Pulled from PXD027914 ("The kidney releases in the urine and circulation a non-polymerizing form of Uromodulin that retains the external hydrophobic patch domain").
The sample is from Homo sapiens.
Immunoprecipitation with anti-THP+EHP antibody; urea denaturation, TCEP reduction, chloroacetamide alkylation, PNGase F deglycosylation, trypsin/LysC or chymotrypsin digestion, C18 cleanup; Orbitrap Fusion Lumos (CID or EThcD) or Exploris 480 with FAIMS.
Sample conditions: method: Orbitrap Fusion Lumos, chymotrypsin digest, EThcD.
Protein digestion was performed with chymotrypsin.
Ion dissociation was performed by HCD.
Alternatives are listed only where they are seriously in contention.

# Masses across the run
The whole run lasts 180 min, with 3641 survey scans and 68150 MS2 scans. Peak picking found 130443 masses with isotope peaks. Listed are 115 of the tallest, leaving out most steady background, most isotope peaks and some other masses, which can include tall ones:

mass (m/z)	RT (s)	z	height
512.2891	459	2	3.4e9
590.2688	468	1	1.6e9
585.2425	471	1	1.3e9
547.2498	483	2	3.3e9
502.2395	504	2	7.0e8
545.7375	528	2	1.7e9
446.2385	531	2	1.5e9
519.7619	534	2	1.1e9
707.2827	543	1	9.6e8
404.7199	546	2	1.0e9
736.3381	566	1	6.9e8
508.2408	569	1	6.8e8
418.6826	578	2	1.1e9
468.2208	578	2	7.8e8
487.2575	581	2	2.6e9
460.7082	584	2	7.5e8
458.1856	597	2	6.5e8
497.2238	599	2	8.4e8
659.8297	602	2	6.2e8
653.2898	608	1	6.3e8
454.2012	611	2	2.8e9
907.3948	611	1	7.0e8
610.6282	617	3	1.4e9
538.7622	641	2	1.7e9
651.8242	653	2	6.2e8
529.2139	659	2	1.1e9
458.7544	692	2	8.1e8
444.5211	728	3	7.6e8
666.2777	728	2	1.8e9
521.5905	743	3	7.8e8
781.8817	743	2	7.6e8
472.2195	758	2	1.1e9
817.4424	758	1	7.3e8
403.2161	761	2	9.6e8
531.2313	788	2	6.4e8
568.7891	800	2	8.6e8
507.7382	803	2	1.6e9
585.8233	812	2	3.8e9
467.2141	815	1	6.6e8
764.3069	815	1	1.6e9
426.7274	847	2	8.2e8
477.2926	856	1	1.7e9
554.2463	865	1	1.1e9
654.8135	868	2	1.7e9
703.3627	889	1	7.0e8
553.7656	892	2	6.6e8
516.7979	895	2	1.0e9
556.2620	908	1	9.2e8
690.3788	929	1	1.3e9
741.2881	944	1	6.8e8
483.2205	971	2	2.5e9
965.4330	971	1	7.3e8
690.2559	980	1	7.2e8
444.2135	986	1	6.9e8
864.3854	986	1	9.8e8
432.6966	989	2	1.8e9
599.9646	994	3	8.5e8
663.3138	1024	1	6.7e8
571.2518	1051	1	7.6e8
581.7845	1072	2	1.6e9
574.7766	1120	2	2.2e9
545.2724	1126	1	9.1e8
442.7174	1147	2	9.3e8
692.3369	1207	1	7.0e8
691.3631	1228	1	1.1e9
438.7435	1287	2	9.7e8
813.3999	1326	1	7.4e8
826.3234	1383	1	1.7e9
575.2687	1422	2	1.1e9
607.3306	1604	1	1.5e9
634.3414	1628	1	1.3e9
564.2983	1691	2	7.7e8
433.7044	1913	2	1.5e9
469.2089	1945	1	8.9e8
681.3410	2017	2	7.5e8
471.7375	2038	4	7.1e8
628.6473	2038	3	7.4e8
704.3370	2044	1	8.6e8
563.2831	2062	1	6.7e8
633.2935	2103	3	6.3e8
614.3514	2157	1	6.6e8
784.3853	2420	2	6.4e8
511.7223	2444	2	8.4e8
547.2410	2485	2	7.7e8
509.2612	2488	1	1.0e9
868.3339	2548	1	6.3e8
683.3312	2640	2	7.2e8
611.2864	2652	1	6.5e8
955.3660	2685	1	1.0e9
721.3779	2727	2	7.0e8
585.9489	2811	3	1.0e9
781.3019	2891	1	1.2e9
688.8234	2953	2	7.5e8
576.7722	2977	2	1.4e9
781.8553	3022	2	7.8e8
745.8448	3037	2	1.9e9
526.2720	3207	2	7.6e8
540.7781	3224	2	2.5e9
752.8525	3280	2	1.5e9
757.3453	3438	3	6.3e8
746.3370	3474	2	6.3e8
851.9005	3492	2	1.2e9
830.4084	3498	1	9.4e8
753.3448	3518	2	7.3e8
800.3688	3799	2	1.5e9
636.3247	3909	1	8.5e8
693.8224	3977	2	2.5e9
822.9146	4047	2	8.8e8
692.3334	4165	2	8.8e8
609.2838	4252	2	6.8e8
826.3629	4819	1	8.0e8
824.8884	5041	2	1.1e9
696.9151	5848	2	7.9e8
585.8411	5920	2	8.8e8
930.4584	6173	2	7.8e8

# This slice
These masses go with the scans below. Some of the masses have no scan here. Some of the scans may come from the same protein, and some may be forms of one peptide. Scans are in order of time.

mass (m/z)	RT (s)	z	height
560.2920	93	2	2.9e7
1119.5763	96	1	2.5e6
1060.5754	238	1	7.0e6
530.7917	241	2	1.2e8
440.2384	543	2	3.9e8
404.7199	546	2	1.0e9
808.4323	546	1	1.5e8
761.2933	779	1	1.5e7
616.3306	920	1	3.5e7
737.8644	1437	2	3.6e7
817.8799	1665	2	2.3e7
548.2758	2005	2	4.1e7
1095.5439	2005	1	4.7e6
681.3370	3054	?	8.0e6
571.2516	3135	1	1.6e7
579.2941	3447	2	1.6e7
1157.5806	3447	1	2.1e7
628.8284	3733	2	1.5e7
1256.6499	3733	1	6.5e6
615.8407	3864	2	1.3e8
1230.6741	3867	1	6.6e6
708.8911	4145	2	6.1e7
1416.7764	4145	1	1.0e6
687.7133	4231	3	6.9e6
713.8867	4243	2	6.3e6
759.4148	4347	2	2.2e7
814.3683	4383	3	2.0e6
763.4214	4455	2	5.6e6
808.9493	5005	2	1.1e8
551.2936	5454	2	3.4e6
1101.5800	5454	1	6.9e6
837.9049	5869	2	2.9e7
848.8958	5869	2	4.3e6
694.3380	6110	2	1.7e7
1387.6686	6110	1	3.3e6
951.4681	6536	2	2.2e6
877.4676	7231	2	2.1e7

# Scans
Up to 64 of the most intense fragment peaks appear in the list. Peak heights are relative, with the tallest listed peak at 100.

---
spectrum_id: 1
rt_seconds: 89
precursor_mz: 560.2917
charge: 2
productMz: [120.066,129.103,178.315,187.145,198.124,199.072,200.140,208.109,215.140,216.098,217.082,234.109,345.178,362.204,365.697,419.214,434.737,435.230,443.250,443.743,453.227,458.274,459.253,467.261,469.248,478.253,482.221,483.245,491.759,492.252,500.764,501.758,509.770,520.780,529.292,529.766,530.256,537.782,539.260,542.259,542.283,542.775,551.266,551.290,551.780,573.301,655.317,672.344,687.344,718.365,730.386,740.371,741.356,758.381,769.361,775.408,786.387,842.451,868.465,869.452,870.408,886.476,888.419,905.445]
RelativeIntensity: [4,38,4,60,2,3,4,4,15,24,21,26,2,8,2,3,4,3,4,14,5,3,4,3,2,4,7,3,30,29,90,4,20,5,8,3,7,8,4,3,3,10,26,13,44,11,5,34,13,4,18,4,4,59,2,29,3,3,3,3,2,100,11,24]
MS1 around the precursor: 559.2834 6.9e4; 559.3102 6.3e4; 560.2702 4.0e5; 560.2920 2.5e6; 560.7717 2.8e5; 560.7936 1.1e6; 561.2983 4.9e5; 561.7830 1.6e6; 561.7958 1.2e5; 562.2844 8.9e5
Peak identities: 120.066 y1+, 187.145 a2+, 200.140 AK internal, 215.140 b2+, 216.098 y2-H2O+, 217.082 y2-NH3+, 234.109 y2+, 345.178 y3-NH3+, 362.204 y3+, 434.737 b8-H2O++, 435.230 b8-NH3++, 443.743 b8++, 453.227 y8++, 458.274 b4+, 491.759 b9-H2O++, 492.252 b9-NH3++, 500.764 b9++, 509.770 y9++, 530.256 y5-NH3+, 551.290 parent-H2O++, 551.780 parent-NH3++, 573.301 b5+, 687.344 b6+, 730.386 a7+, 740.371 b7-H2O+, 741.356 b7-NH3+, 758.381 b7+, 868.465 b8-H2O+, 869.452 b8-NH3+, 886.476 b8+, 888.419 y8-NH3+, 905.445 y8+
Shortlist:
  TISRDNAKNT (confident)
Protein: Immunoglobulin heavy variable 3-74 (IGHV3-74, A0A0B4J1X5)

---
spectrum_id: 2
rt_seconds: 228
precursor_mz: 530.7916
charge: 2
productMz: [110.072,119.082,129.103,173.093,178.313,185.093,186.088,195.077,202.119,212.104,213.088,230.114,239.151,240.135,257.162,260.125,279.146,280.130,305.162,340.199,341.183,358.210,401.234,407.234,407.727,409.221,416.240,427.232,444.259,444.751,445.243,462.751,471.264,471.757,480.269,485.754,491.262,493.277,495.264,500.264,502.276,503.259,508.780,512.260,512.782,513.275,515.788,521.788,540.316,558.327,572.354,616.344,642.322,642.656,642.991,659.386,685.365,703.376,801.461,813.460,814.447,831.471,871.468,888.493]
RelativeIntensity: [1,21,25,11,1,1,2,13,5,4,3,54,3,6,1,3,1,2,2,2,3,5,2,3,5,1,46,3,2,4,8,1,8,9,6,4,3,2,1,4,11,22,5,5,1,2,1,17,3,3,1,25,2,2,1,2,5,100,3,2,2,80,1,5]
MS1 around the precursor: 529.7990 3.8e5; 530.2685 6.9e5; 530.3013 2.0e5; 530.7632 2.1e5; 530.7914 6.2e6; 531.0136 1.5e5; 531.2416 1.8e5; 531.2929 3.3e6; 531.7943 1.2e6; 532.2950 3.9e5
Peak identities: 173.093 y2+, 185.093 SP internal, 202.119 a2+, 212.104 b2-H2O+, 213.088 b2-NH3+, 230.114 b2+, 257.162 QK internal, 260.125 y3+, 340.199 b3-H2O+, 341.183 b3-NH3+, 358.210 b3+, 401.234 b7++, 407.234 y8-H2O++, 407.727 y8-NH3++, 416.240 y8++, 427.232 b4-H2O+, 444.259 SISR internal, 444.751 b8++, 445.243 b4+, 471.264 y9-H2O++, 471.757 y9-NH3++, 480.269 y9++, 493.277 b9++, 503.259 y5+, 521.788 parent-H2O++, 540.316 b5-H2O+, 558.327 b5+, 616.344 y6+, 685.365 y7-H2O+, 703.376 y7+, 801.461 b7+, 813.460 y8-H2O+, 814.447 y8-NH3+, 831.471 y8+, 871.468 b8-NH3+, 888.493 b8+
Shortlist:
  TQKSISRSPG (confident)

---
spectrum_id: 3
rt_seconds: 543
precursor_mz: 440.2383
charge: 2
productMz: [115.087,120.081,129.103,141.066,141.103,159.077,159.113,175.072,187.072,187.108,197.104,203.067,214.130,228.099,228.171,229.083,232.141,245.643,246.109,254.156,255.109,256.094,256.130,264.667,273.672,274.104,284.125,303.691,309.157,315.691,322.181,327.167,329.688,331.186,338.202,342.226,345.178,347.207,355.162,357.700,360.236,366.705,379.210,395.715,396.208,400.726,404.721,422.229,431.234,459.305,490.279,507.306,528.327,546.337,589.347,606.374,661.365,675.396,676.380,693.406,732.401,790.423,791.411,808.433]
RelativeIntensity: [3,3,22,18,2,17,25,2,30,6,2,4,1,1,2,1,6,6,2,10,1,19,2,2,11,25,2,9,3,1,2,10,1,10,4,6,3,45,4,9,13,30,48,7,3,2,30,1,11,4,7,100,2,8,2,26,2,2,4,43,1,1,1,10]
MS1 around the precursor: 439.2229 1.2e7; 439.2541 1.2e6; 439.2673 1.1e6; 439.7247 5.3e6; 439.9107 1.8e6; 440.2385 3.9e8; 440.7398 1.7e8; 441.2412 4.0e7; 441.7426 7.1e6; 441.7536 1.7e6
Peak identities: 120.081 imm(F), 159.077 a2+, 159.113 SV-CO internal, 175.072 DS-CO internal, 187.072 b2+, 187.108 SV internal, 203.067 DS internal, 214.130 GR internal, 228.171 VK internal, 245.643 y4-NH3++, 246.109 a3+, 254.156 y4++, 256.094 b3-H2O+, 274.104 b3+, 303.691 y5++, 338.202 y6-H2O++, 342.226 KGR internal, 347.207 y6++, 355.162 b4-H2O+, 357.700 b7++, 379.210 y3+, 395.715 y7-H2O++, 396.208 y7-NH3++, 404.721 y7++, 431.234 parent-H2O++, 490.279 y4-NH3+, 507.306 y4+, 589.347 y5-NH3+, 606.374 y5+, 675.396 y6-H2O+, 676.380 y6-NH3+, 693.406 y6+, 790.423 y7-H2O+, 791.411 y7-NH3+, 808.433 y7+
Shortlist:
  ADSVKGRF (confident)
Protein: Immunoglobulin alpha-2 heavy chain (P0DOX2) (or a close relative)

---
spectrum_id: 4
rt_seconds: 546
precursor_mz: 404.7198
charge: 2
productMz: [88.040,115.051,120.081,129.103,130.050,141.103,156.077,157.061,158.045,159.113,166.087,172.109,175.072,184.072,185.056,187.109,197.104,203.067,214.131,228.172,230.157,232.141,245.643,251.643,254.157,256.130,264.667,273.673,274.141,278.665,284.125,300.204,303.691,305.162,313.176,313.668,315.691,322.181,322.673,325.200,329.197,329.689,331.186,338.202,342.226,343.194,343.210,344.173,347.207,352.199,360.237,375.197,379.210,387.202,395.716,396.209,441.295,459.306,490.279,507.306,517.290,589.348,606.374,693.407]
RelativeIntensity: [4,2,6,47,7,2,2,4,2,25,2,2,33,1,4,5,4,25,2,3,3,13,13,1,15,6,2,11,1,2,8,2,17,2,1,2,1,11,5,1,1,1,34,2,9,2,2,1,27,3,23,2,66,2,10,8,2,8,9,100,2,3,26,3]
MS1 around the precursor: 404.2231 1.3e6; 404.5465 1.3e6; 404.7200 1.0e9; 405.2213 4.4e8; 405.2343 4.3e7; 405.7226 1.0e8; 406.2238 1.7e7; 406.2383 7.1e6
Against scan 3, the neutral mass is about 71.04 Da lighter. Shared peaks include that scan's y3+, y4+, y4++, y5+, y5++, y6+ and y6++. Shifted by that mass: that scan's b3+ to 203.067 (b2+ here).
Peak identities: 88.040 a1+, 120.081 imm(F), 159.113 SV-CO internal, 166.087 y1+, 175.072 a2+, 185.056 b2-H2O+, 187.109 SV internal, 203.067 b2+, 214.131 GR internal, 228.172 VK internal, 245.643 y4-NH3++, 254.157 y4++, 274.141 a3+, 284.125 b3-H2O+, 303.691 y5++, 305.162 y2-NH3+, 313.176 b6-H2O++, 313.668 b6-NH3++, 338.202 y6-H2O++, 342.226 KGR internal, 347.207 y6++, 379.210 y3+, 395.716 parent-H2O++, 396.209 parent-NH3++, 441.295 VKGR internal, 490.279 y4-NH3+, 507.306 y4+, 589.348 y5-NH3+, 606.374 y5+, 693.407 y6+
Shortlist:
  DSVKGRF (confident)
Protein: Immunoglobulin alpha-2 heavy chain (P0DOX2) (or a close relative)

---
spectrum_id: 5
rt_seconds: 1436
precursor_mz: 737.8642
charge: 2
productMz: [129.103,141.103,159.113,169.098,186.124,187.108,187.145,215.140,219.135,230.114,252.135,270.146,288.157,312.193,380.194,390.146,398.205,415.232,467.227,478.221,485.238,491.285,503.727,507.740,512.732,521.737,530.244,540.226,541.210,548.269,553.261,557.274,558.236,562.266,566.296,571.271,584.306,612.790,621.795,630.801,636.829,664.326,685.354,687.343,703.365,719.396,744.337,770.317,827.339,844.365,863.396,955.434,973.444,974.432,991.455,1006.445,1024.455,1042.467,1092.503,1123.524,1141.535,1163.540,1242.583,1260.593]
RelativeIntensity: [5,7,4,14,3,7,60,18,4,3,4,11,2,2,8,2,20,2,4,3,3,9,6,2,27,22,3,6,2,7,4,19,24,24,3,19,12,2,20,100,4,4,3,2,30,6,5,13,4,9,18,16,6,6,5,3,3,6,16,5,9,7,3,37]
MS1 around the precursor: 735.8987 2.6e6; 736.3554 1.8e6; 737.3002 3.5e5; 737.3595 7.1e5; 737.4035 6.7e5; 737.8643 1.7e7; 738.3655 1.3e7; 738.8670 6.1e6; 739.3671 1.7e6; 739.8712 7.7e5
Peak identities: 141.103 PA-CO internal, 159.113 SV-CO internal, 169.098 PA internal, 186.124 GK internal, 187.108 SV internal, 187.145 a2+, 215.140 b2+, 219.135 y2+, 230.114 TQ internal, 252.135 PAT-H2O internal, 270.146 PAT internal, 288.157 y3-H2O+, 312.193 b3+, 390.146 TQC[Carbamidomethyl] internal, 398.205 PATQ internal, 485.238 PDGKS internal, 491.285 y5+, 558.236 PATQC[Carbamidomethyl] internal, 584.306 PDGKSV internal, 621.795 y12-H2O++, 630.801 y12++, 685.354 y7-H2O+, 687.343 y13++, 703.365 y7+, 863.396 y8+, 973.444 y9-H2O+, 974.432 y9-NH3+, 991.455 y9+, 1092.503 y10+, 1163.540 y11+, 1242.583 y12-H2O+, 1260.593 y12+
Shortlist:
  TLPATQC[Carbamidomethyl]PDGKSVT (confident)
Protein: Immunoglobulin alpha-2 heavy chain (P0DOX2) (or a close relative)

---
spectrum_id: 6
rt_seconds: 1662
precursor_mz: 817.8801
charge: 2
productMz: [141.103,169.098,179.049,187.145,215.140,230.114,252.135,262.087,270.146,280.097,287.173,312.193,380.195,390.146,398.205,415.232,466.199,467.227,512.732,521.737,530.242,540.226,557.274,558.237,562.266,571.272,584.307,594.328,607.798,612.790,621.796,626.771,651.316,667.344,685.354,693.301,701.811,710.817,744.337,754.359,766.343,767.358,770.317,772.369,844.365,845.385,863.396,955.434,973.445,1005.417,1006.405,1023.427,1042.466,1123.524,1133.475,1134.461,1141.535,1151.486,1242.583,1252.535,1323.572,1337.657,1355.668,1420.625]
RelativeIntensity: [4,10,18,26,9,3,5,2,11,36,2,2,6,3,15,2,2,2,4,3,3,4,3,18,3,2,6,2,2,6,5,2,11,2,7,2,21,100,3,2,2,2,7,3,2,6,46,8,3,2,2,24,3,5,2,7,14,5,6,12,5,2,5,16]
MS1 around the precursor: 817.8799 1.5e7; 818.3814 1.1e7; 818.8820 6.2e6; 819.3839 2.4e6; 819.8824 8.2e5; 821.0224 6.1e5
Compared with scan 5, the neutral mass is about 160.03 Da heavier. The peaks in common include scan 5's b2+ and b3+. Moved by the same mass: that scan's y5+ to 651.316 (y6+ here), y7+ to 863.396 (y8+ here), y8+ to 1023.427 (y9+ here), y9+ to 1151.486 (y10+ here), y10+ to 1252.535 (y11+ here).
Peak identities: 141.103 PA-CO internal, 169.098 PA internal, 179.049 y1+, 187.145 a2+, 215.140 b2+, 230.114 TQ internal, 252.135 PAT-H2O internal, 262.087 y2-H2O+, 270.146 PAT internal, 280.097 y2+, 312.193 b3+, 390.146 TQC[Carbamidomethyl] internal, 398.205 PATQ internal, 466.199 y4+, 558.237 PATQC[Carbamidomethyl] internal, 584.307 PDGKSV internal, 594.328 b6-H2O+, 626.771 y11++, 651.316 y6+, 701.811 y13-H2O++, 710.817 y13++, 754.359 b7-H2O+, 766.343 y7+, 767.358 y14++, 772.369 b7+, 845.385 y8-H2O+, 863.396 y8+, 1005.417 y9-H2O+, 1006.405 y9-NH3+, 1023.427 y9+, 1133.475 y10-H2O+, 1134.461 y10-NH3+, 1151.486 y10+, 1252.535 y11+, 1323.572 y12+, 1337.657 b13-H2O+, 1355.668 b13+, 1420.625 y13+
Shortlist:
  TLPATQC[Carbamidomethyl]PDGKSVTC[Carbamidomethyl] (confident)
Protein: Immunoglobulin alpha-2 heavy chain (P0DOX2) (or a close relative)

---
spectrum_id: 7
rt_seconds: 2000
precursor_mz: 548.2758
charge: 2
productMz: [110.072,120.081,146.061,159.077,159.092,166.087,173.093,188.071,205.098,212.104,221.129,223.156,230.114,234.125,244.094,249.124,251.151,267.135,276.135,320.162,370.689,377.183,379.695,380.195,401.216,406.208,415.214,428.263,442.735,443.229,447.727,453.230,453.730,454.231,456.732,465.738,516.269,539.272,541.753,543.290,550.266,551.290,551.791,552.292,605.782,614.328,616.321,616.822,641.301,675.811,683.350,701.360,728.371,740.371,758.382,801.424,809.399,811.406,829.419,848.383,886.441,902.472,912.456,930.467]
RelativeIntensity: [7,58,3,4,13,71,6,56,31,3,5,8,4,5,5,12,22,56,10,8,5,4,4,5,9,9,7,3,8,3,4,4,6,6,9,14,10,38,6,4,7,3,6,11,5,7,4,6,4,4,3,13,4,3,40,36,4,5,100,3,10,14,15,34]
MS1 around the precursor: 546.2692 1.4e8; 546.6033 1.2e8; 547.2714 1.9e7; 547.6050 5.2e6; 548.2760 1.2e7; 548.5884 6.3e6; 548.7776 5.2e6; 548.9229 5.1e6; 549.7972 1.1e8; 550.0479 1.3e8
Peak identities: 120.081 imm(F), 159.077 b2+, 166.087 y1+, 173.093 AT internal, 212.104 GAT-H2O internal, 230.114 GAT internal, 249.124 y2-H2O+, 267.135 y2+, 320.162 y3-H2O+, 370.689 b8-H2O++, 377.183 y4-H2O+, 379.695 b8++, 406.208 b9-H2O++, 415.214 b9++, 428.263 b4+, 456.732 b10-H2O++, 465.738 b10++, 539.272 parent-H2O++, 543.290 b5+, 614.328 b6+, 683.350 b7-H2O+, 701.360 b7+, 740.371 b8-H2O+, 758.382 b8+, 801.424 a9+, 811.406 b9-H2O+, 829.419 b9+, 902.472 a10+, 912.456 b10-H2O+, 930.467 b10+
Shortlist:
  TGLRDASGATF (confident)
Protein: Immunoglobulin alpha-2 heavy chain (P0DOX2) (or a close relative)

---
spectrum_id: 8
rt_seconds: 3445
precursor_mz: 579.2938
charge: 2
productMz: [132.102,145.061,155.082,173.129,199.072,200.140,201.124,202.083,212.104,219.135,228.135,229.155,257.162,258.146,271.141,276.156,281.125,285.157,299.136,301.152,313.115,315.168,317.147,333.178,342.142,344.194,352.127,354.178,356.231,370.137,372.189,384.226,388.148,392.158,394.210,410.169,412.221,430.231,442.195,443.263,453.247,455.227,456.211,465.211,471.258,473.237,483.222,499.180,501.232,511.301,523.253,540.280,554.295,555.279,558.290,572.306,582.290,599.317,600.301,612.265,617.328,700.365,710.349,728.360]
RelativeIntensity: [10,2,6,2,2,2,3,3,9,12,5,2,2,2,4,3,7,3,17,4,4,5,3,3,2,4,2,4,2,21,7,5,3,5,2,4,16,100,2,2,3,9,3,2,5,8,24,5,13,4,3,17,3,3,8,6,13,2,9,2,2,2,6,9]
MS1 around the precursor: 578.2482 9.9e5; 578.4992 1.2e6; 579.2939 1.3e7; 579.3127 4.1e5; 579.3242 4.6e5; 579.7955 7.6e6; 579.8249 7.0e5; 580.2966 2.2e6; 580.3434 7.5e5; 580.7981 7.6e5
Peak identities: 132.102 y1+, 145.061 SG internal, 155.082 PG internal, 199.072 b2-H2O+, 200.140 VQ-CO internal, 201.124 y2-H2O+, 202.083 SGG internal, 212.104 PGG internal, 219.135 y2+, 228.135 VQ internal, 258.146 y3-H2O+, 276.156 y3+, 285.157 GGGL internal, 299.136 PGGS internal, 313.115 b4-H2O+, 315.168 y4-H2O+, 333.178 y4+, 370.137 b5-H2O+, 388.148 b5+, 412.221 y5-H2O+, 430.231 y5+, 473.237 a6+, 483.222 b6-H2O+, 501.232 b6+, 540.280 y6-H2O+, 558.290 y6+, 572.306 a7+, 582.290 b7-H2O+, 600.301 b7+, 700.365 a8+, 710.349 b8-H2O+, 728.360 b8+
Shortlist:
  ESGGGLVQPGGSL (confident)
Protein: Immunoglobulin heavy variable 3-74 (IGHV3-74, A0A0B4J1X5) (or a close relative)

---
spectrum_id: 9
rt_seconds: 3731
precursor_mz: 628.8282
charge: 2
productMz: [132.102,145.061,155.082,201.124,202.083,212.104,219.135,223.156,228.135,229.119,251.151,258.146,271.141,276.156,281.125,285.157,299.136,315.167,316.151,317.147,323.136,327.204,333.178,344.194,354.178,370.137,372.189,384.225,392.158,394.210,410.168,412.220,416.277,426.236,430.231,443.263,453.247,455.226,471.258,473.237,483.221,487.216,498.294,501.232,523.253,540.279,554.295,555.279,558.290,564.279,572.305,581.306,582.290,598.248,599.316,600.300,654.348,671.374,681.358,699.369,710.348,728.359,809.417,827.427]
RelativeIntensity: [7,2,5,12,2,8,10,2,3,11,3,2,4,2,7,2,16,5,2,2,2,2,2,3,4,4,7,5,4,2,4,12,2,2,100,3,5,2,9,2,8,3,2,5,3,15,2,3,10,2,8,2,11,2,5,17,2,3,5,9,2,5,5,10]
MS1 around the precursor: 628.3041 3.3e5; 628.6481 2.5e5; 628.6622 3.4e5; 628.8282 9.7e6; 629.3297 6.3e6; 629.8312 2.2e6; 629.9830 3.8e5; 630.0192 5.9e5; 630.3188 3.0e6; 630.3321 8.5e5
Compared with scan 8, this peptide measures about 99.07 Da heavier. The peaks in common include that scan's y1+, y2+, y3+, y4+, y5+ and y6+. Shifted by that mass: scan 8's b5+ to 487.216 (b6+ here), b6+ to 600.300 (b7+ here), b7+ to 699.369 (b8+ here), b8+ to 827.427 (b9+ here).
Peak identities: 132.102 y1+, 145.061 SG internal, 155.082 PG internal, 201.124 a2+, 202.083 SGG internal, 212.104 PGG internal, 219.135 y2+, 228.135 VQ internal, 229.119 b2+, 258.146 y3-H2O+, 276.156 y3+, 285.157 GGGL internal, 299.136 PGGS internal, 315.167 y4-H2O+, 316.151 b3+, 327.204 GGLV internal, 333.178 y4+, 412.220 y5-H2O+, 430.231 y5+, 487.216 b6+, 540.279 y6-H2O+, 558.290 y6+, 572.305 a7+, 582.290 b7-H2O+, 600.300 b7+, 671.374 a8+, 681.358 b8-H2O+, 699.369 b8+, 809.417 b9-H2O+, 827.427 b9+
Shortlist:
  VESGGGLVQPGGSL (confident)
Protein: Immunoglobulin heavy variable 3-74 (IGHV3-74, A0A0B4J1X5) (or a close relative)

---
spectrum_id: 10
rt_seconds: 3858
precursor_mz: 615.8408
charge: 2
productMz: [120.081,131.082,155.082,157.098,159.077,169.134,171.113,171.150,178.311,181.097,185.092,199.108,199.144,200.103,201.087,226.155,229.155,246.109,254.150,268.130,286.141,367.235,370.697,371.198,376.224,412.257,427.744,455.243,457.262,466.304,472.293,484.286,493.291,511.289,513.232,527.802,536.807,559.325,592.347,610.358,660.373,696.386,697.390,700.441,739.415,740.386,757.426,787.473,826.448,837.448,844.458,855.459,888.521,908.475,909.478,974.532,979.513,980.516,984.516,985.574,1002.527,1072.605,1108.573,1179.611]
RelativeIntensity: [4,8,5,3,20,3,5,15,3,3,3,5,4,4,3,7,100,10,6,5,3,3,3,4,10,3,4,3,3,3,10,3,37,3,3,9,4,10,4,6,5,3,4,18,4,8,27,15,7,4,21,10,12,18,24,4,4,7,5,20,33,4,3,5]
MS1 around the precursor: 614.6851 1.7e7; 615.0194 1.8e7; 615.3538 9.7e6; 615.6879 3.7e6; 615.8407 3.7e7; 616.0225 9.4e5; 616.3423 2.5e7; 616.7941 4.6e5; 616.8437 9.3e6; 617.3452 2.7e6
Peak identities: 120.081 imm(F), 131.082 a2+, 157.098 SP-CO internal, 159.077 b2+, 171.113 PT-CO internal, 181.097 PT-H2O internal, 185.092 SP internal, 199.108 PT internal, 226.155 PK internal, 229.155 y2+, 246.109 b3+, 268.130 SPT-H2O internal, 286.141 SPT internal, 376.224 y3+, 412.257 SPKV internal, 472.293 PKVF internal, 484.286 y9-H2O++, 493.291 y9++, 511.289 PTSPK internal, 513.232 b6-H2O+, 527.802 y10-H2O++, 536.807 y10++, 610.358 PTSPKV internal, 700.441 y6+, 787.473 y7+, 837.448 b9-H2O+, 855.459 b9+, 888.521 y8+, 974.532 a10+, 984.516 b10-H2O+, 985.574 y9+, 1002.527 b10+, 1072.605 y10+
Shortlist:
  SASPTSPKVFPL (confident)
Protein: Immunoglobulin alpha-2 heavy chain (P0DOX2)

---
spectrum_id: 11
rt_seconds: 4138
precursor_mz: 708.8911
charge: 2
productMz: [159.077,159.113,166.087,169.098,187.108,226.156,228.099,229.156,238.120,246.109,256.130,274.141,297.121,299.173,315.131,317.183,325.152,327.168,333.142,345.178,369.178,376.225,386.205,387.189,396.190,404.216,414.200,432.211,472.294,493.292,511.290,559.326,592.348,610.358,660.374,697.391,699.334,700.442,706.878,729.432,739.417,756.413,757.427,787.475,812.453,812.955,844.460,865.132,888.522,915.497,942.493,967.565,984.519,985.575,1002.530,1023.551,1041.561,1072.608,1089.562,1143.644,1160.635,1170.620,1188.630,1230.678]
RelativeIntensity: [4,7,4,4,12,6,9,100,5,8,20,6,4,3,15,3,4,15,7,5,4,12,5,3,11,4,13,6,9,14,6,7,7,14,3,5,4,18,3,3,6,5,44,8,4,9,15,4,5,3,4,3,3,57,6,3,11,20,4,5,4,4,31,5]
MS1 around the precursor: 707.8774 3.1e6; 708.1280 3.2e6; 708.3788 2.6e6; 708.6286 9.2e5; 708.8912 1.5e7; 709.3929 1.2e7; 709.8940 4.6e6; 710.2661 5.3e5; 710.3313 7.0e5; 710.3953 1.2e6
Against scan 10, the neutral mass is about 186.10 Da heavier. Shared peaks include that scan's y2+, y3+, y6+, y7+, y8+, y9+, y9++ and y10+. Moved by the same mass: scan 10's b2+ to 345.178 (b4+ here), b3+ to 432.211 (b5+ here), b9+ to 1041.561 (b11+ here), b10+ to 1188.630 (b12+ here).
Peak identities: 159.077 SA internal, 159.113 a2+, 169.098 b2-H2O+, 187.108 b2+, 226.156 PK internal, 228.099 SSA-H2O internal, 229.156 y2+, 246.109 SSA internal, 256.130 b3-H2O+, 274.141 b3+, 317.183 a4+, 327.168 b4-H2O+, 333.142 SSAS internal, 345.178 b4+, 376.225 y3+, 404.216 a5+, 414.200 b5-H2O+, 432.211 b5+, 472.294 PKVF internal, 493.292 y9++, 511.290 PTSPK internal, 610.358 PTSPKV internal, 699.334 b8-H2O+, 700.442 y6+, 787.475 y7+, 888.522 y8+, 942.493 b10+, 967.565 y9-H2O+, 985.575 y9+, 1023.551 b11-H2O+, 1041.561 b11+, 1072.608 y10+, 1143.644 y11+, 1160.635 a12+, 1170.620 b12-H2O+, 1188.630 b12+, 1230.678 y12+
Shortlist:
  VSSASPTSPKVFPL (confident)
Protein: Immunoglobulin alpha-2 heavy chain (P0DOX2)

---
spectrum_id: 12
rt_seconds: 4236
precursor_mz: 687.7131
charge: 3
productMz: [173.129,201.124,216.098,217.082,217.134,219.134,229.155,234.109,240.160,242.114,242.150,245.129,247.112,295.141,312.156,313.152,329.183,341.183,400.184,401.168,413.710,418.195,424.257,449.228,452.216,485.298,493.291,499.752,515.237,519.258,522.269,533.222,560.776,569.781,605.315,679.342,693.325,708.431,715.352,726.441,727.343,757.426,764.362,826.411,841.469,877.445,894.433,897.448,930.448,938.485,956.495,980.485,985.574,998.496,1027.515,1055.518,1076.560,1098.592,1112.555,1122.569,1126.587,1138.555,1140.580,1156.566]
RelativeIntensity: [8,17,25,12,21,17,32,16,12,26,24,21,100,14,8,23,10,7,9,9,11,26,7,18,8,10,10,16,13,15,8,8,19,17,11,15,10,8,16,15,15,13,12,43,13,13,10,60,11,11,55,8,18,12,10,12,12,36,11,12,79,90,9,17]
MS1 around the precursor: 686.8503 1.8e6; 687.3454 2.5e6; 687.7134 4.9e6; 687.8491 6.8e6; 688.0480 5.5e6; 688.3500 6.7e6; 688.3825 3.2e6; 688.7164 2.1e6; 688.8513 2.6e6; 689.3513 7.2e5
Compared with scan 11, this peptide measures about 644.35 Da heavier. Shared peaks include scan 11's y2+, y9+ and y9++. Shifted by that mass: that scan's b5+ to 1076.560 (b12+ here).
Peak identities: 229.155 y2+, 493.291 y9++, 956.495 b20-H2O++, 985.574 y9+, 1076.560 b12+, 1156.566 b13-NH3+
Shortlist:
  GKGTTVTVSSASPTSPKVFPL (tentative)
Protein: Immunoglobulin alpha-2 heavy chain (P0DOX2), if the peptide is right

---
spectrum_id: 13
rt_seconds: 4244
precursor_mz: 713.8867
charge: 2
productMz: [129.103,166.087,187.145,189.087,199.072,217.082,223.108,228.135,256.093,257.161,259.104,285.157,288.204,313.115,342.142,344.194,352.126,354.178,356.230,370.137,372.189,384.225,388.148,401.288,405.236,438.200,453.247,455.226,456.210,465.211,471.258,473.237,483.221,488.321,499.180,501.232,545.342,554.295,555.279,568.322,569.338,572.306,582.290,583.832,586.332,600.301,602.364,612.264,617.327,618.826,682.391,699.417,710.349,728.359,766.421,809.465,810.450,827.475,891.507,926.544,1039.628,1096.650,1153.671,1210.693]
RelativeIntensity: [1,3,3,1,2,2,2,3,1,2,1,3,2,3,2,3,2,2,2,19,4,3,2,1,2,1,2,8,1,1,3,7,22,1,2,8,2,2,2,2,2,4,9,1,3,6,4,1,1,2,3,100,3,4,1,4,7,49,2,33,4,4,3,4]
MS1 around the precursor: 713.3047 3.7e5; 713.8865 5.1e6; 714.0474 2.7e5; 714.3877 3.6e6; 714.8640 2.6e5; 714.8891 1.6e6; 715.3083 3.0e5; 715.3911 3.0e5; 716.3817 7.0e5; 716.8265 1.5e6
Compared with scan 8, the neutral mass is about 269.19 Da heavier. Shared peaks include scan 8's b5+, b6+, b7+ and b8+. Shifted by that mass: that scan's y1+ to 401.288 (y3+ here), y2+ to 488.321 (y4+ here), y3+ to 545.342 (y5+ here), y4+ to 602.364 (y6+ here), y5+ to 699.417 (y7+ here).
Peak identities: 189.087 a2+, 199.072 b2-H2O+, 217.082 b2+, 228.135 VQ internal, 256.093 b3-H2O+, 259.104 SGGG internal, 285.157 GGGL internal, 288.204 y2+, 313.115 b4-H2O+, 370.137 b5-H2O+, 388.148 b5+, 401.288 y3+, 405.236 y8-H2O++, 473.237 a6+, 483.221 b6-H2O+, 488.321 y4+, 501.232 b6+, 545.342 y5+, 568.322 PGGSLR internal, 572.306 a7+, 582.290 b7-H2O+, 600.301 b7+, 602.364 y6+, 682.391 y7-NH3+, 699.417 y7+, 710.349 b8-H2O+, 728.359 b8+, 809.465 y8-H2O+, 810.450 y8-NH3+, 827.475 y8+, 926.544 y9+, 1039.628 y10+, 1096.650 y11+, 1153.671 y12+, 1210.693 y13+
Shortlist:
  ESGGGLVQPGGSLRL (confident)
Protein: Immunoglobulin heavy variable 3-74 (IGHV3-74, A0A0B4J1X5) (or a close relative)

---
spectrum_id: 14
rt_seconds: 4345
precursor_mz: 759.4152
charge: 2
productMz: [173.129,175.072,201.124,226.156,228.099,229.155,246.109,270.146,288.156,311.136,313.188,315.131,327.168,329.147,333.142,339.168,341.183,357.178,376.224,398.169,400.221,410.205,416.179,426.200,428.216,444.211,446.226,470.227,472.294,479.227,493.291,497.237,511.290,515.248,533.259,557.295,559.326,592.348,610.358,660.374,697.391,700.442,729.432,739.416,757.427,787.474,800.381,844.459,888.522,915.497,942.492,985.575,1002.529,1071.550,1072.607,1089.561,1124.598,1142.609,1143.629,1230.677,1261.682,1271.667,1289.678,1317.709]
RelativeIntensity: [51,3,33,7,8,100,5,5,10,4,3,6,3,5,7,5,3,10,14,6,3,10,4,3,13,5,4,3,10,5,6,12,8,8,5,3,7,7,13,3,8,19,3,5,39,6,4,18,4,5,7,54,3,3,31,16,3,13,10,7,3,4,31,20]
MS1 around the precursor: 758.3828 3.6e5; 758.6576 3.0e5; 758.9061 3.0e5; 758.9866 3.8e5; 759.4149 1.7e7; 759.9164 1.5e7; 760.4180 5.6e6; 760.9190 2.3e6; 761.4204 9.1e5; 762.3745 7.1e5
Against scan 11, the neutral mass is about 101.05 Da heavier. Recurring here: scan 11's y3+, y6+, y7+, y8+, y9+, y9++, y10+ and y12+. Moved by the same mass: scan 11's b2+ to 288.156 (b3+ here), b4+ to 446.226 (b5+ here), b5+ to 533.259 (b6+ here), b11+ to 1142.609 (b12+ here), b12+ to 1289.678 (b13+ here).
Peak identities: 173.129 a2+, 175.072 SS internal, 201.124 b2+, 226.156 PK internal, 228.099 SSA-H2O internal, 229.155 y2+, 246.109 SSA internal, 270.146 b3-H2O+, 288.156 b3+, 313.188 SPK internal, 333.142 SSAS internal, 357.178 b4-H2O+, 376.224 y3+, 428.216 b5-H2O+, 446.226 b5+, 472.294 PKVF internal, 493.291 y9++, 511.290 PTSPK internal, 515.248 b6-H2O+, 533.259 b6+, 610.358 PTSPKV internal, 700.442 y6+, 787.474 y7+, 800.381 b9-H2O+, 888.522 y8+, 985.575 y9+, 1072.607 y10+, 1124.598 b12-H2O+, 1142.609 b12+, 1230.677 y12+, 1261.682 a13+, 1271.667 b13-H2O+, 1289.678 b13+, 1317.709 y13+
Shortlist:
  TVSSASPTSPKVFPL (confident)
Protein: Immunoglobulin alpha-2 heavy chain (P0DOX2)

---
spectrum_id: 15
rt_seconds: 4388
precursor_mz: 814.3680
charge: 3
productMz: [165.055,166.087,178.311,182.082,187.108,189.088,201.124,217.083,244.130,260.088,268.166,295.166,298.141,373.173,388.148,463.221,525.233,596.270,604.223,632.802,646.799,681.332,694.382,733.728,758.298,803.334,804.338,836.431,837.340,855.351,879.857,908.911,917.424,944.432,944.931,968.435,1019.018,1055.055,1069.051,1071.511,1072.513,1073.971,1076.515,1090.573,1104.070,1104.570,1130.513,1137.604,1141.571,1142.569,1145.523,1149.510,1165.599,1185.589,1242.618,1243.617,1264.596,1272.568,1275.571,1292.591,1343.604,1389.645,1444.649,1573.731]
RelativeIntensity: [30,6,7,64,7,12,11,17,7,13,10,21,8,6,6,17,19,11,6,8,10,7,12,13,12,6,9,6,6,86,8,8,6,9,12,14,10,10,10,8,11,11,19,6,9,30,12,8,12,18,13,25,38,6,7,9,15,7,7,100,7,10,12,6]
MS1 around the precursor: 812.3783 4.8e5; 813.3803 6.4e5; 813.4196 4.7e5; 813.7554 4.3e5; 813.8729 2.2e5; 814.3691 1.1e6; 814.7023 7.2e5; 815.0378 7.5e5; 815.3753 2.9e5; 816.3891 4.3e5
Peak identities: 182.082 y1+, 189.088 a2+, 217.083 b2+, 260.088 SGD internal, 295.166 y2+, 373.173 SGDL internal, 388.148 SGQN[Deamidated] internal, 525.233 PPSQD internal, 596.270 PPSQDA internal, 604.223 b6+, 646.799 b12++, 804.338 b8+, 908.911 b17++, 944.432 b18++, 944.931 b18++ M+1, 968.435 y18-NH3++, 1073.971 b21++, 1130.513 b22++, 1145.523 b11+, 1149.510 y11+, 1264.596 a12+, 1275.571 b12-NH3+, 1292.591 b12+, 1389.645 b13+, 1573.731 b15+
Shortlist:
  SESGQN[Deamidated]VTARNFPPSQDASGDLY (fairly confident)
  SESGQ[Deamidated]NVTARNFPPSQDASGDLY (doubtful)
The doubt is over which residue is modified.
Protein: Immunoglobulin alpha-2 heavy chain (P0DOX2) (or a close relative)

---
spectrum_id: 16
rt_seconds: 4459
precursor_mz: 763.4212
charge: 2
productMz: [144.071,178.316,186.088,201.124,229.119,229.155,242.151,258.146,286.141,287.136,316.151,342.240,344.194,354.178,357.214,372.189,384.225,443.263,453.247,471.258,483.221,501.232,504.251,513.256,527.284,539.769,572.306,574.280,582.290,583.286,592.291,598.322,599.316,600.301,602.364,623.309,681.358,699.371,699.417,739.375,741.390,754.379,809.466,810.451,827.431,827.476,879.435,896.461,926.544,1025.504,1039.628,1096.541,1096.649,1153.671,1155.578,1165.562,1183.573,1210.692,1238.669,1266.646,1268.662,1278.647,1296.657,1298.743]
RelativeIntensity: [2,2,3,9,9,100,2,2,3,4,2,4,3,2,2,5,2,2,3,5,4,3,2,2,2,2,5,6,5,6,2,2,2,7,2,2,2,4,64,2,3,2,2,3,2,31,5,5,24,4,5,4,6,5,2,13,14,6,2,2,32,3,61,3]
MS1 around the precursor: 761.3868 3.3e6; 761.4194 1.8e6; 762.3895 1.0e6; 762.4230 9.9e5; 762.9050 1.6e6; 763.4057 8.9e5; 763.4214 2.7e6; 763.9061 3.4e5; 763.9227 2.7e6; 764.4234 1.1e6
Against scan 13, this peptide measures about 99.07 Da heavier. The peaks in common include that scan's y6+, y7+, y8+, y9+, y10+, y11+, y12+ and y13+. Shifted by that mass: scan 13's b2+ to 316.151 (b3+ here), b6+ to 600.301 (b7+ here), b7+ to 699.371 (b8+ here), b8+ to 827.431 (b9+ here).
Peak identities: 201.124 a2+, 229.119 b2+, 258.146 GSL internal, 316.151 b3+, 572.306 a7+, 582.290 b7-H2O+, 600.301 b7+, 602.364 y6+, 681.358 b8-H2O+, 699.371 b8+, 699.417 y7+, 809.466 y8-H2O+, 810.451 y8-NH3+, 827.431 b9+, 827.476 y8+, 926.544 y9+, 1039.628 y10+, 1096.649 y11+, 1153.671 y12+, 1210.692 y13+
Shortlist:
  VESGGGLVQPGGSLRL (confident)
Protein: Immunoglobulin heavy variable 3-74 (IGHV3-74, A0A0B4J1X5) (or a close relative)

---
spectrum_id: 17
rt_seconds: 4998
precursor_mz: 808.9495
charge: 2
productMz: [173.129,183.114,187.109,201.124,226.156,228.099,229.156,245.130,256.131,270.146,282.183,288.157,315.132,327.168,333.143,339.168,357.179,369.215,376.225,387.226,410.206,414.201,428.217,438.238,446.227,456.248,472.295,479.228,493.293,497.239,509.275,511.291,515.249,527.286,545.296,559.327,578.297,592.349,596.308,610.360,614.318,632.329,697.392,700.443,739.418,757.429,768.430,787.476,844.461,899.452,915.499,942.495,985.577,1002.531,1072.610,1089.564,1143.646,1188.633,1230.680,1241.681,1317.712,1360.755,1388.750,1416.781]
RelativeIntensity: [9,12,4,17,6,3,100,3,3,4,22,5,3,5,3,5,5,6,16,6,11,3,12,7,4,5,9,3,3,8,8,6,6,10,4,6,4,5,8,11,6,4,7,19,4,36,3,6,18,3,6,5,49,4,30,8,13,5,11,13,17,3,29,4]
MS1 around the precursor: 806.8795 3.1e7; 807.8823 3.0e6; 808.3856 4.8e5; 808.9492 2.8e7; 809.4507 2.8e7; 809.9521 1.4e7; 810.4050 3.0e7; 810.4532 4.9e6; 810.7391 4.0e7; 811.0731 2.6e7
Compared with scan 14, the neutral mass is about 99.07 Da heavier. The peaks in common include that scan's y3+, y6+, y7+, y9+, y9++, y10+, y12+ and y13+. Shifted by that mass: scan 14's b3+ to 387.226 (b4+ here), b5+ to 545.296 (b6+ here), b6+ to 632.329 (b7+ here), b12+ to 1241.681 (b13+ here), b13+ to 1388.750 (b14+ here).
Peak identities: 173.129 a2+, 183.114 b2-H2O+, 187.109 VS internal, 201.124 b2+, 226.156 PK internal, 229.156 y2+, 245.130 FP internal, 256.131 ASP internal, 270.146 TVS-H2O internal, 282.183 b3-H2O+, 288.157 TVS internal, 333.143 SSAS internal, 357.179 ASPT internal, 369.215 b4-H2O+, 376.225 y3+, 387.226 b4+, 456.248 b5-H2O+, 472.295 PKVF internal, 493.293 y9++, 511.291 PTSPK internal, 527.286 b6-H2O+, 545.296 b6+, 610.360 PTSPKV internal, 614.318 b7-H2O+, 632.329 b7+, 700.443 y6+, 787.476 y7+, 899.452 b10-H2O+, 985.577 y9+, 1072.610 y10+, 1143.646 y11+, 1230.680 y12+, 1241.681 b13+, 1317.712 y13+, 1360.755 a14+, 1388.750 b14+, 1416.781 y14+
Shortlist:
  VTVSSASPTSPKVFPL (confident)
Protein: Immunoglobulin alpha-2 heavy chain (P0DOX2)

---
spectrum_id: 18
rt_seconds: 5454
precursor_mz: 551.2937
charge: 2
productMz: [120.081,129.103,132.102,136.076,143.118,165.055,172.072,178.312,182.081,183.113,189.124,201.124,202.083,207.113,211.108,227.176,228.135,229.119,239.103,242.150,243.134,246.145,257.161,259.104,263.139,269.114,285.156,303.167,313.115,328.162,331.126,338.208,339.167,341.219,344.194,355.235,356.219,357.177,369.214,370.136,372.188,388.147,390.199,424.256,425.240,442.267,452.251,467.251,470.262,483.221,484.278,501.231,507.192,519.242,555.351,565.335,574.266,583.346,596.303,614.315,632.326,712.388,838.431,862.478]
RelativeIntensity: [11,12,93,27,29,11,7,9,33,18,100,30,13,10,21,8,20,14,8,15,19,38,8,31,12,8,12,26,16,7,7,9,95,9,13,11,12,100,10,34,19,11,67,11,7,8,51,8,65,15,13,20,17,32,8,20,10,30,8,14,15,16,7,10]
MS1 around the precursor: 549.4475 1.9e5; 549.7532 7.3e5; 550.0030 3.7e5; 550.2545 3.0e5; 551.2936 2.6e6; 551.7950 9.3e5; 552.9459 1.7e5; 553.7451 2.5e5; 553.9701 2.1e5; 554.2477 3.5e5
Peak identities: 132.102 y1+, 172.072 GGG internal, 189.124 y2+, 201.124 a2+, 211.108 b2-H2O+, 228.135 y3-H2O+, 229.119 b2+, 242.150 QL internal, 246.145 y3+, 285.156 y4-H2O+, 303.167 y4+, 339.167 b3-H2O+, 341.219 VQL internal, 357.177 b3+, 442.267 a4+, 452.251 b4-H2O+, 470.262 b4+, 614.315 y7-H2O+, 632.326 y7+, 838.431 b8-H2O+
Shortlist:
  EVQLVETGGGL (confident)
Protein: Immunoglobulin alpha-2 heavy chain (P0DOX2) (or a close relative)

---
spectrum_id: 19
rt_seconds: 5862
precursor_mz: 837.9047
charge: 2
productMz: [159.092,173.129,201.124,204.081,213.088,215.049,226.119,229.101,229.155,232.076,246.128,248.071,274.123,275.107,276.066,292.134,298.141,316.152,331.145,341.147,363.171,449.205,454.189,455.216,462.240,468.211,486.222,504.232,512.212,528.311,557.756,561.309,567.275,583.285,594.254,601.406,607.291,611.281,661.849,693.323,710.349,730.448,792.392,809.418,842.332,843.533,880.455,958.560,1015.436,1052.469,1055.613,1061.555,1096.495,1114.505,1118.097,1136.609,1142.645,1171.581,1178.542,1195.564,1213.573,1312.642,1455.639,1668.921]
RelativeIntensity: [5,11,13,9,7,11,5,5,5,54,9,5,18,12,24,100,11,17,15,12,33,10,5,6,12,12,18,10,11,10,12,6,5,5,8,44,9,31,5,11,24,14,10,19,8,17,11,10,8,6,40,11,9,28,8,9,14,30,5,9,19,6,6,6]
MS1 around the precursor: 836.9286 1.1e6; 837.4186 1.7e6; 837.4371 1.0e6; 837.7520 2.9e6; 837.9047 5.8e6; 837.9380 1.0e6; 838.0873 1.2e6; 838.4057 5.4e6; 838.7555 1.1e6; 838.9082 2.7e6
Peak identities: 173.129 a2+, 201.124 b2+, 274.123 y2-H2O+, 292.134 y2+, 298.141 b3-H2O+, 316.152 b3+, 331.145 VAC[Carbamidomethyl] internal, 341.147 PQD internal, 363.171 y3+, 462.240 y4+, 486.222 b5-H2O+, 504.232 b5+, 512.212 PQDGN internal, 561.309 y5+, 611.281 PQDGNV internal, 1015.436 b10+, 1096.495 b11-H2O+, 1114.505 b11+, 1171.581 y11+, 1195.564 b12-H2O+, 1213.573 b12+, 1312.642 b13+
Shortlist:
  SLDSTPQDGNVVVAC[Carbamidomethyl]L (confident)
Protein: Immunoglobulin alpha-2 heavy chain (P0DOX2) (or a close relative)

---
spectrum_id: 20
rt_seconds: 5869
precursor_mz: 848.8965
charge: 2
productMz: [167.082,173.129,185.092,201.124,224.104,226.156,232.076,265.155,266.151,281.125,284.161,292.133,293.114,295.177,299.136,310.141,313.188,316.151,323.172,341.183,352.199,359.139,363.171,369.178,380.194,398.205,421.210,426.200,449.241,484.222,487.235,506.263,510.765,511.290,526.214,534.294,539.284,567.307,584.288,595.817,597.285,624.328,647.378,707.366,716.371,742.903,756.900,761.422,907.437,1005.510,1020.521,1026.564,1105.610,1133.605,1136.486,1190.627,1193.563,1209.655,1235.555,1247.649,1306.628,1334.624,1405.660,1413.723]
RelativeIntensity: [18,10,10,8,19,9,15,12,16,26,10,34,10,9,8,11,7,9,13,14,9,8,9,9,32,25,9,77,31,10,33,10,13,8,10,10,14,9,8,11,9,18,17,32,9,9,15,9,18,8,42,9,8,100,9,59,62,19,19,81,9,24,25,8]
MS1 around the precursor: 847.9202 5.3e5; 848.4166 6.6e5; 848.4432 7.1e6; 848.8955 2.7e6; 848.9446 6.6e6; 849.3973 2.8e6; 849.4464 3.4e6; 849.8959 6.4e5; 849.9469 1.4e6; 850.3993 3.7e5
Peak identities: 173.129 a2+, 201.124 b2+, 292.133 y2+, 316.151 b3+, 363.171 y3+, 1136.486 b11+, 1193.563 y11+, 1235.555 b12+, 1306.628 a13+, 1334.624 b13+, 1405.660 b14+
Shortlist:
  SLDSTPQDGNVVVAC[Carbamidomethyl]L plus a sodium ion in place of a proton (+21.982 Da), site not determined (tentative)
Protein: Immunoglobulin alpha-2 heavy chain (P0DOX2) (or a close relative), if the peptide is right

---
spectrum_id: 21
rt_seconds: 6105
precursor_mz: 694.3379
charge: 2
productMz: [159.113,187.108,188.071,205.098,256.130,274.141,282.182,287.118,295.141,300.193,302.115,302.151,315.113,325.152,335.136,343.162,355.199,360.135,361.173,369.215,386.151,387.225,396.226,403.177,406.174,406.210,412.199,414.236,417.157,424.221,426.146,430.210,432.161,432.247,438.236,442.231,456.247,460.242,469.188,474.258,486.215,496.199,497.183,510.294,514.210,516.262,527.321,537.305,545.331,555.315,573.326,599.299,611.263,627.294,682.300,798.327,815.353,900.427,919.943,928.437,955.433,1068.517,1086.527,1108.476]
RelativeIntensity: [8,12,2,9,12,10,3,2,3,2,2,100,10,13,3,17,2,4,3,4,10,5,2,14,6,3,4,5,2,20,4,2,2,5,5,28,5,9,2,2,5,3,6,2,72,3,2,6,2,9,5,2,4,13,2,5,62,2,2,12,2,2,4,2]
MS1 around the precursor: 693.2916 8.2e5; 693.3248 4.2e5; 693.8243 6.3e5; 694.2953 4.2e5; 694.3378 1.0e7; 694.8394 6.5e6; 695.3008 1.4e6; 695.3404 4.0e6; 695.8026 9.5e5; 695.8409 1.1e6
Peak identities: 159.113 a2+, 187.108 b2+, 205.098 y1+, 256.130 b3-H2O+, 274.141 b3+, 282.182 SVL-H2O internal, 300.193 SVL internal, 302.151 y2+, 315.113 PGC[Carbamidomethyl] internal, 343.162 b4-H2O+, 360.135 C[Carbamidomethyl]AQ internal, 361.173 b4+, 386.151 PGC[Carbamidomethyl]A internal, 387.225 SSVL internal, 412.199 y3-H2O+, 417.157 GC[Carbamidomethyl]AQ internal, 430.210 y3+, 432.247 a5+, 442.231 b5-H2O+, 460.242 b5+, 514.210 PGC[Carbamidomethyl]AQ internal, 545.331 a6+, 555.315 b6-H2O+, 573.326 b6+, 611.263 PGC[Carbamidomethyl]AQP internal, 798.327 y7-NH3+, 815.353 y7+, 928.437 y8+, 1068.517 b11-H2O+, 1086.527 b11+
Shortlist:
  SVSSVLPGC[Carbamidomethyl]AQPW (confident)
Protein: Immunoglobulin alpha-2 heavy chain (P0DOX2) (or a close relative)

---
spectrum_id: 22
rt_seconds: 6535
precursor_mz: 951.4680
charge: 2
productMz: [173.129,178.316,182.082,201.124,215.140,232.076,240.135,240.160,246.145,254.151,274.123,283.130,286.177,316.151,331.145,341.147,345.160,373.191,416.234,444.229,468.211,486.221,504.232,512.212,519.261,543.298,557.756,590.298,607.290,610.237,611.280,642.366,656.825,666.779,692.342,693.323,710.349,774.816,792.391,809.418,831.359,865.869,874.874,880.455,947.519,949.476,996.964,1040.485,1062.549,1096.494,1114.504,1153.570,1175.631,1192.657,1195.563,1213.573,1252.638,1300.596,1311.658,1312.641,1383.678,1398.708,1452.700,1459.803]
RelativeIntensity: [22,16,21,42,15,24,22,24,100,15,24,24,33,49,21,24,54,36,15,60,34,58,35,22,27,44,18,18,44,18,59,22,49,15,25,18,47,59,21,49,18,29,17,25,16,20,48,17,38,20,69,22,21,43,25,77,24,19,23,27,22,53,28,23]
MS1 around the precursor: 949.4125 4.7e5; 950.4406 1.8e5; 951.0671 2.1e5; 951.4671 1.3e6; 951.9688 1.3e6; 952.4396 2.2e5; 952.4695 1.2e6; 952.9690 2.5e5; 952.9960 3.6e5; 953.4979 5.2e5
Compared with scan 19, the neutral mass is about 227.13 Da heavier. Shared peaks include scan 19's b2+, b3+, b5+, b11+, b12+ and b13+. Shifted by that mass: scan 19's y2+ to 519.261 (y4+ here), y3+ to 590.298 (y5+ here), y11+ to 1398.708 (y13+ here).
Peak identities: 173.129 a2+, 201.124 b2+, 246.145 y2+, 316.151 b3+, 331.145 VAC[Carbamidomethyl] internal, 341.147 PQD internal, 345.160 AC[Carbamidomethyl]L internal, 373.191 C[Carbamidomethyl]LV internal, 444.229 VAC[Carbamidomethyl]L internal, 486.221 b5-H2O+, 504.232 b5+, 512.212 PQDGN internal, 519.261 y4+, 590.298 y5+, 611.280 PQDGNV internal, 1096.494 b11-H2O+, 1114.504 b11+, 1195.563 b12-H2O+, 1213.573 b12+, 1312.641 b13+, 1383.678 b14+, 1398.708 y13+
Shortlist:
  SLDSTPQDGNVVVAC[Carbamidomethyl]LVQ (fairly confident)
Protein: Immunoglobulin alpha-2 heavy chain (P0DOX2) (or a close relative)

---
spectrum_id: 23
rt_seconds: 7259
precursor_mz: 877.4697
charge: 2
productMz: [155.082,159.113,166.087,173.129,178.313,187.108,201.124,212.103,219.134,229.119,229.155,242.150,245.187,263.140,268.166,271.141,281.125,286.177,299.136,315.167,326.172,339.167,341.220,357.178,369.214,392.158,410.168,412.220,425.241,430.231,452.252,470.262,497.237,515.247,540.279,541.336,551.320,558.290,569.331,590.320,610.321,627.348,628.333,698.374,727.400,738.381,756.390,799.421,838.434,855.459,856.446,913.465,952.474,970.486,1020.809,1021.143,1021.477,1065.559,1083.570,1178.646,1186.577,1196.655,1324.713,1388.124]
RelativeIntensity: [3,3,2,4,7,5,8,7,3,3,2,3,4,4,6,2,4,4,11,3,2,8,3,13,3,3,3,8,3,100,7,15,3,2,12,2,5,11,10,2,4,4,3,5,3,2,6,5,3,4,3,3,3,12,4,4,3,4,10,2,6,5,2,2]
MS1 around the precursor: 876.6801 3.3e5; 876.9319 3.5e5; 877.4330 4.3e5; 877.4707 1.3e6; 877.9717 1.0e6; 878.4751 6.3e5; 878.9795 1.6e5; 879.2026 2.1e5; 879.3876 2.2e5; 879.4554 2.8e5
Against scan 18, this peptide measures about 652.35 Da heavier. Recurring here: that scan's b2+, b3+ and b4+.
Peak identities: 155.082 PG internal, 201.124 a2+, 212.103 PGG internal, 219.134 y2+, 229.119 b2+, 242.150 QL internal, 299.136 PGGS internal, 315.167 y4-H2O+, 339.167 b3-H2O+, 341.220 VQL internal, 357.178 b3+, 412.220 y5-H2O+, 430.231 y5+, 452.252 b4-H2O+, 470.262 b4+, 540.279 y6-H2O+, 541.336 a5+, 551.320 b5-H2O+, 558.290 y6+, 569.331 b5+, 698.374 b6+, 799.421 b7+, 838.434 b8-H2O+, 856.446 b8+, 913.465 b9+, 952.474 b10-H2O+, 970.486 b10+, 1065.559 b11-H2O+, 1083.570 b11+, 1178.646 b12-H2O+, 1196.655 b12+, 1324.713 b13+
Shortlist:
  EVQLVETGGGLIQPGGSL (confident)
Protein: Immunoglobulin alpha-2 heavy chain (P0DOX2) (or a close relative)

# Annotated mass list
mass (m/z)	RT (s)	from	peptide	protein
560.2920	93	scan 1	TISRDNAKNT	IGHV3-74
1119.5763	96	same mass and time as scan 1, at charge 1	TISRDNAKNT	IGHV3-74
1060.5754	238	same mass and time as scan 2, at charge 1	TQKSISRSPG	-
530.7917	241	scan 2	TQKSISRSPG	-
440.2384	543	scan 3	ADSVKGRF	Immunoglobulin alpha-2 heavy chain (P0DOX2) (or a close relative)
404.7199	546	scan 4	DSVKGRF	Immunoglobulin alpha-2 heavy chain (P0DOX2) (or a close relative)
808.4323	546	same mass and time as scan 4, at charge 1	DSVKGRF	Immunoglobulin alpha-2 heavy chain (P0DOX2) (or a close relative)
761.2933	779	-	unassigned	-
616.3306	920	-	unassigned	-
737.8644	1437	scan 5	TLPATQC[Carbamidomethyl]PDGKSVT	Immunoglobulin alpha-2 heavy chain (P0DOX2) (or a close relative)
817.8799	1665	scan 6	TLPATQC[Carbamidomethyl]PDGKSVTC[Carbamidomethyl]	Immunoglobulin alpha-2 heavy chain (P0DOX2) (or a close relative)
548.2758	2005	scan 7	TGLRDASGATF	Immunoglobulin alpha-2 heavy chain (P0DOX2) (or a close relative)
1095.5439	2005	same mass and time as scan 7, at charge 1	TGLRDASGATF	Immunoglobulin alpha-2 heavy chain (P0DOX2) (or a close relative)
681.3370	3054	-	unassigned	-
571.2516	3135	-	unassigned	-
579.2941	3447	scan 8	ESGGGLVQPGGSL	IGHV3-74 (or a close relative)
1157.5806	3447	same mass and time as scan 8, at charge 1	ESGGGLVQPGGSL	IGHV3-74 (or a close relative)
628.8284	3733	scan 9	VESGGGLVQPGGSL	IGHV3-74 (or a close relative)
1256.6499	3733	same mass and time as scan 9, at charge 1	VESGGGLVQPGGSL	IGHV3-74 (or a close relative)
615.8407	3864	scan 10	SASPTSPKVFPL	Immunoglobulin alpha-2 heavy chain (P0DOX2)
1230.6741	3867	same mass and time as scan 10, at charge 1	SASPTSPKVFPL	Immunoglobulin alpha-2 heavy chain (P0DOX2)
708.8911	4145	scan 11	VSSASPTSPKVFPL	Immunoglobulin alpha-2 heavy chain (P0DOX2)
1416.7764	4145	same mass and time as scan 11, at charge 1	VSSASPTSPKVFPL	Immunoglobulin alpha-2 heavy chain (P0DOX2)
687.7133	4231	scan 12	GKGTTVTVSSASPTSPKVFPL (uncertain)	Immunoglobulin alpha-2 heavy chain (P0DOX2), if the peptide is right
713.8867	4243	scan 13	ESGGGLVQPGGSLRL	IGHV3-74 (or a close relative)
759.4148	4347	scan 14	TVSSASPTSPKVFPL	Immunoglobulin alpha-2 heavy chain (P0DOX2)
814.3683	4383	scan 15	SESGQN[Deamidated]VTARNFPPSQDASGDLY (site uncertain)	Immunoglobulin alpha-2 heavy chain (P0DOX2) (or a close relative)
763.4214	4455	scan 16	VESGGGLVQPGGSLRL	IGHV3-74 (or a close relative)
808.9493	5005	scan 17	VTVSSASPTSPKVFPL	Immunoglobulin alpha-2 heavy chain (P0DOX2)
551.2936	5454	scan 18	EVQLVETGGGL	Immunoglobulin alpha-2 heavy chain (P0DOX2) (or a close relative)
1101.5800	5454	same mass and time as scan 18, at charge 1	EVQLVETGGGL	Immunoglobulin alpha-2 heavy chain (P0DOX2) (or a close relative)
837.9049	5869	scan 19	SLDSTPQDGNVVVAC[Carbamidomethyl]L	Immunoglobulin alpha-2 heavy chain (P0DOX2) (or a close relative)
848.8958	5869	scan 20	SLDSTPQDGNVVVAC[Carbamidomethyl]L with a sodium ion in place of a proton (+21.982 Da); the site is not settled (only a guess)	Immunoglobulin alpha-2 heavy chain (P0DOX2) (or a close relative), if the peptide is right
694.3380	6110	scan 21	SVSSVLPGC[Carbamidomethyl]AQPW	Immunoglobulin alpha-2 heavy chain (P0DOX2) (or a close relative)
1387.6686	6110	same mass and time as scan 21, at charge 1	SVSSVLPGC[Carbamidomethyl]AQPW	Immunoglobulin alpha-2 heavy chain (P0DOX2) (or a close relative)
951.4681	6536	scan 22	SLDSTPQDGNVVVAC[Carbamidomethyl]LVQ	Immunoglobulin alpha-2 heavy chain (P0DOX2) (or a close relative)
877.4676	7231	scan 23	EVQLVETGGGLIQPGGSL	Immunoglobulin alpha-2 heavy chain (P0DOX2) (or a close relative)

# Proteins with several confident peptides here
- Scans 1, 8, 9, 13 and 16: 5 peptides of Immunoglobulin heavy variable 3-74 (IGHV3-74, A0A0B4J1X5). These scans cover residues 24-39 and 88-97 of its 117 residues. 4 of the peptides could also come from a close relative.
- Scans 3, 4, 5, 6, 7, 10, 11, 14, 15, 17, 18, 19, 21, 22 and 23: 15 peptides of Immunoglobulin alpha-2 heavy chain (P0DOX2). These scans cover residues 1-18, 60-67, 111-144, 157-179, 186-200, 252-262 and 286-298 of its 455 residues. 11 of the peptides could also come from a close relative. Scans 12 and 20 may belong here too.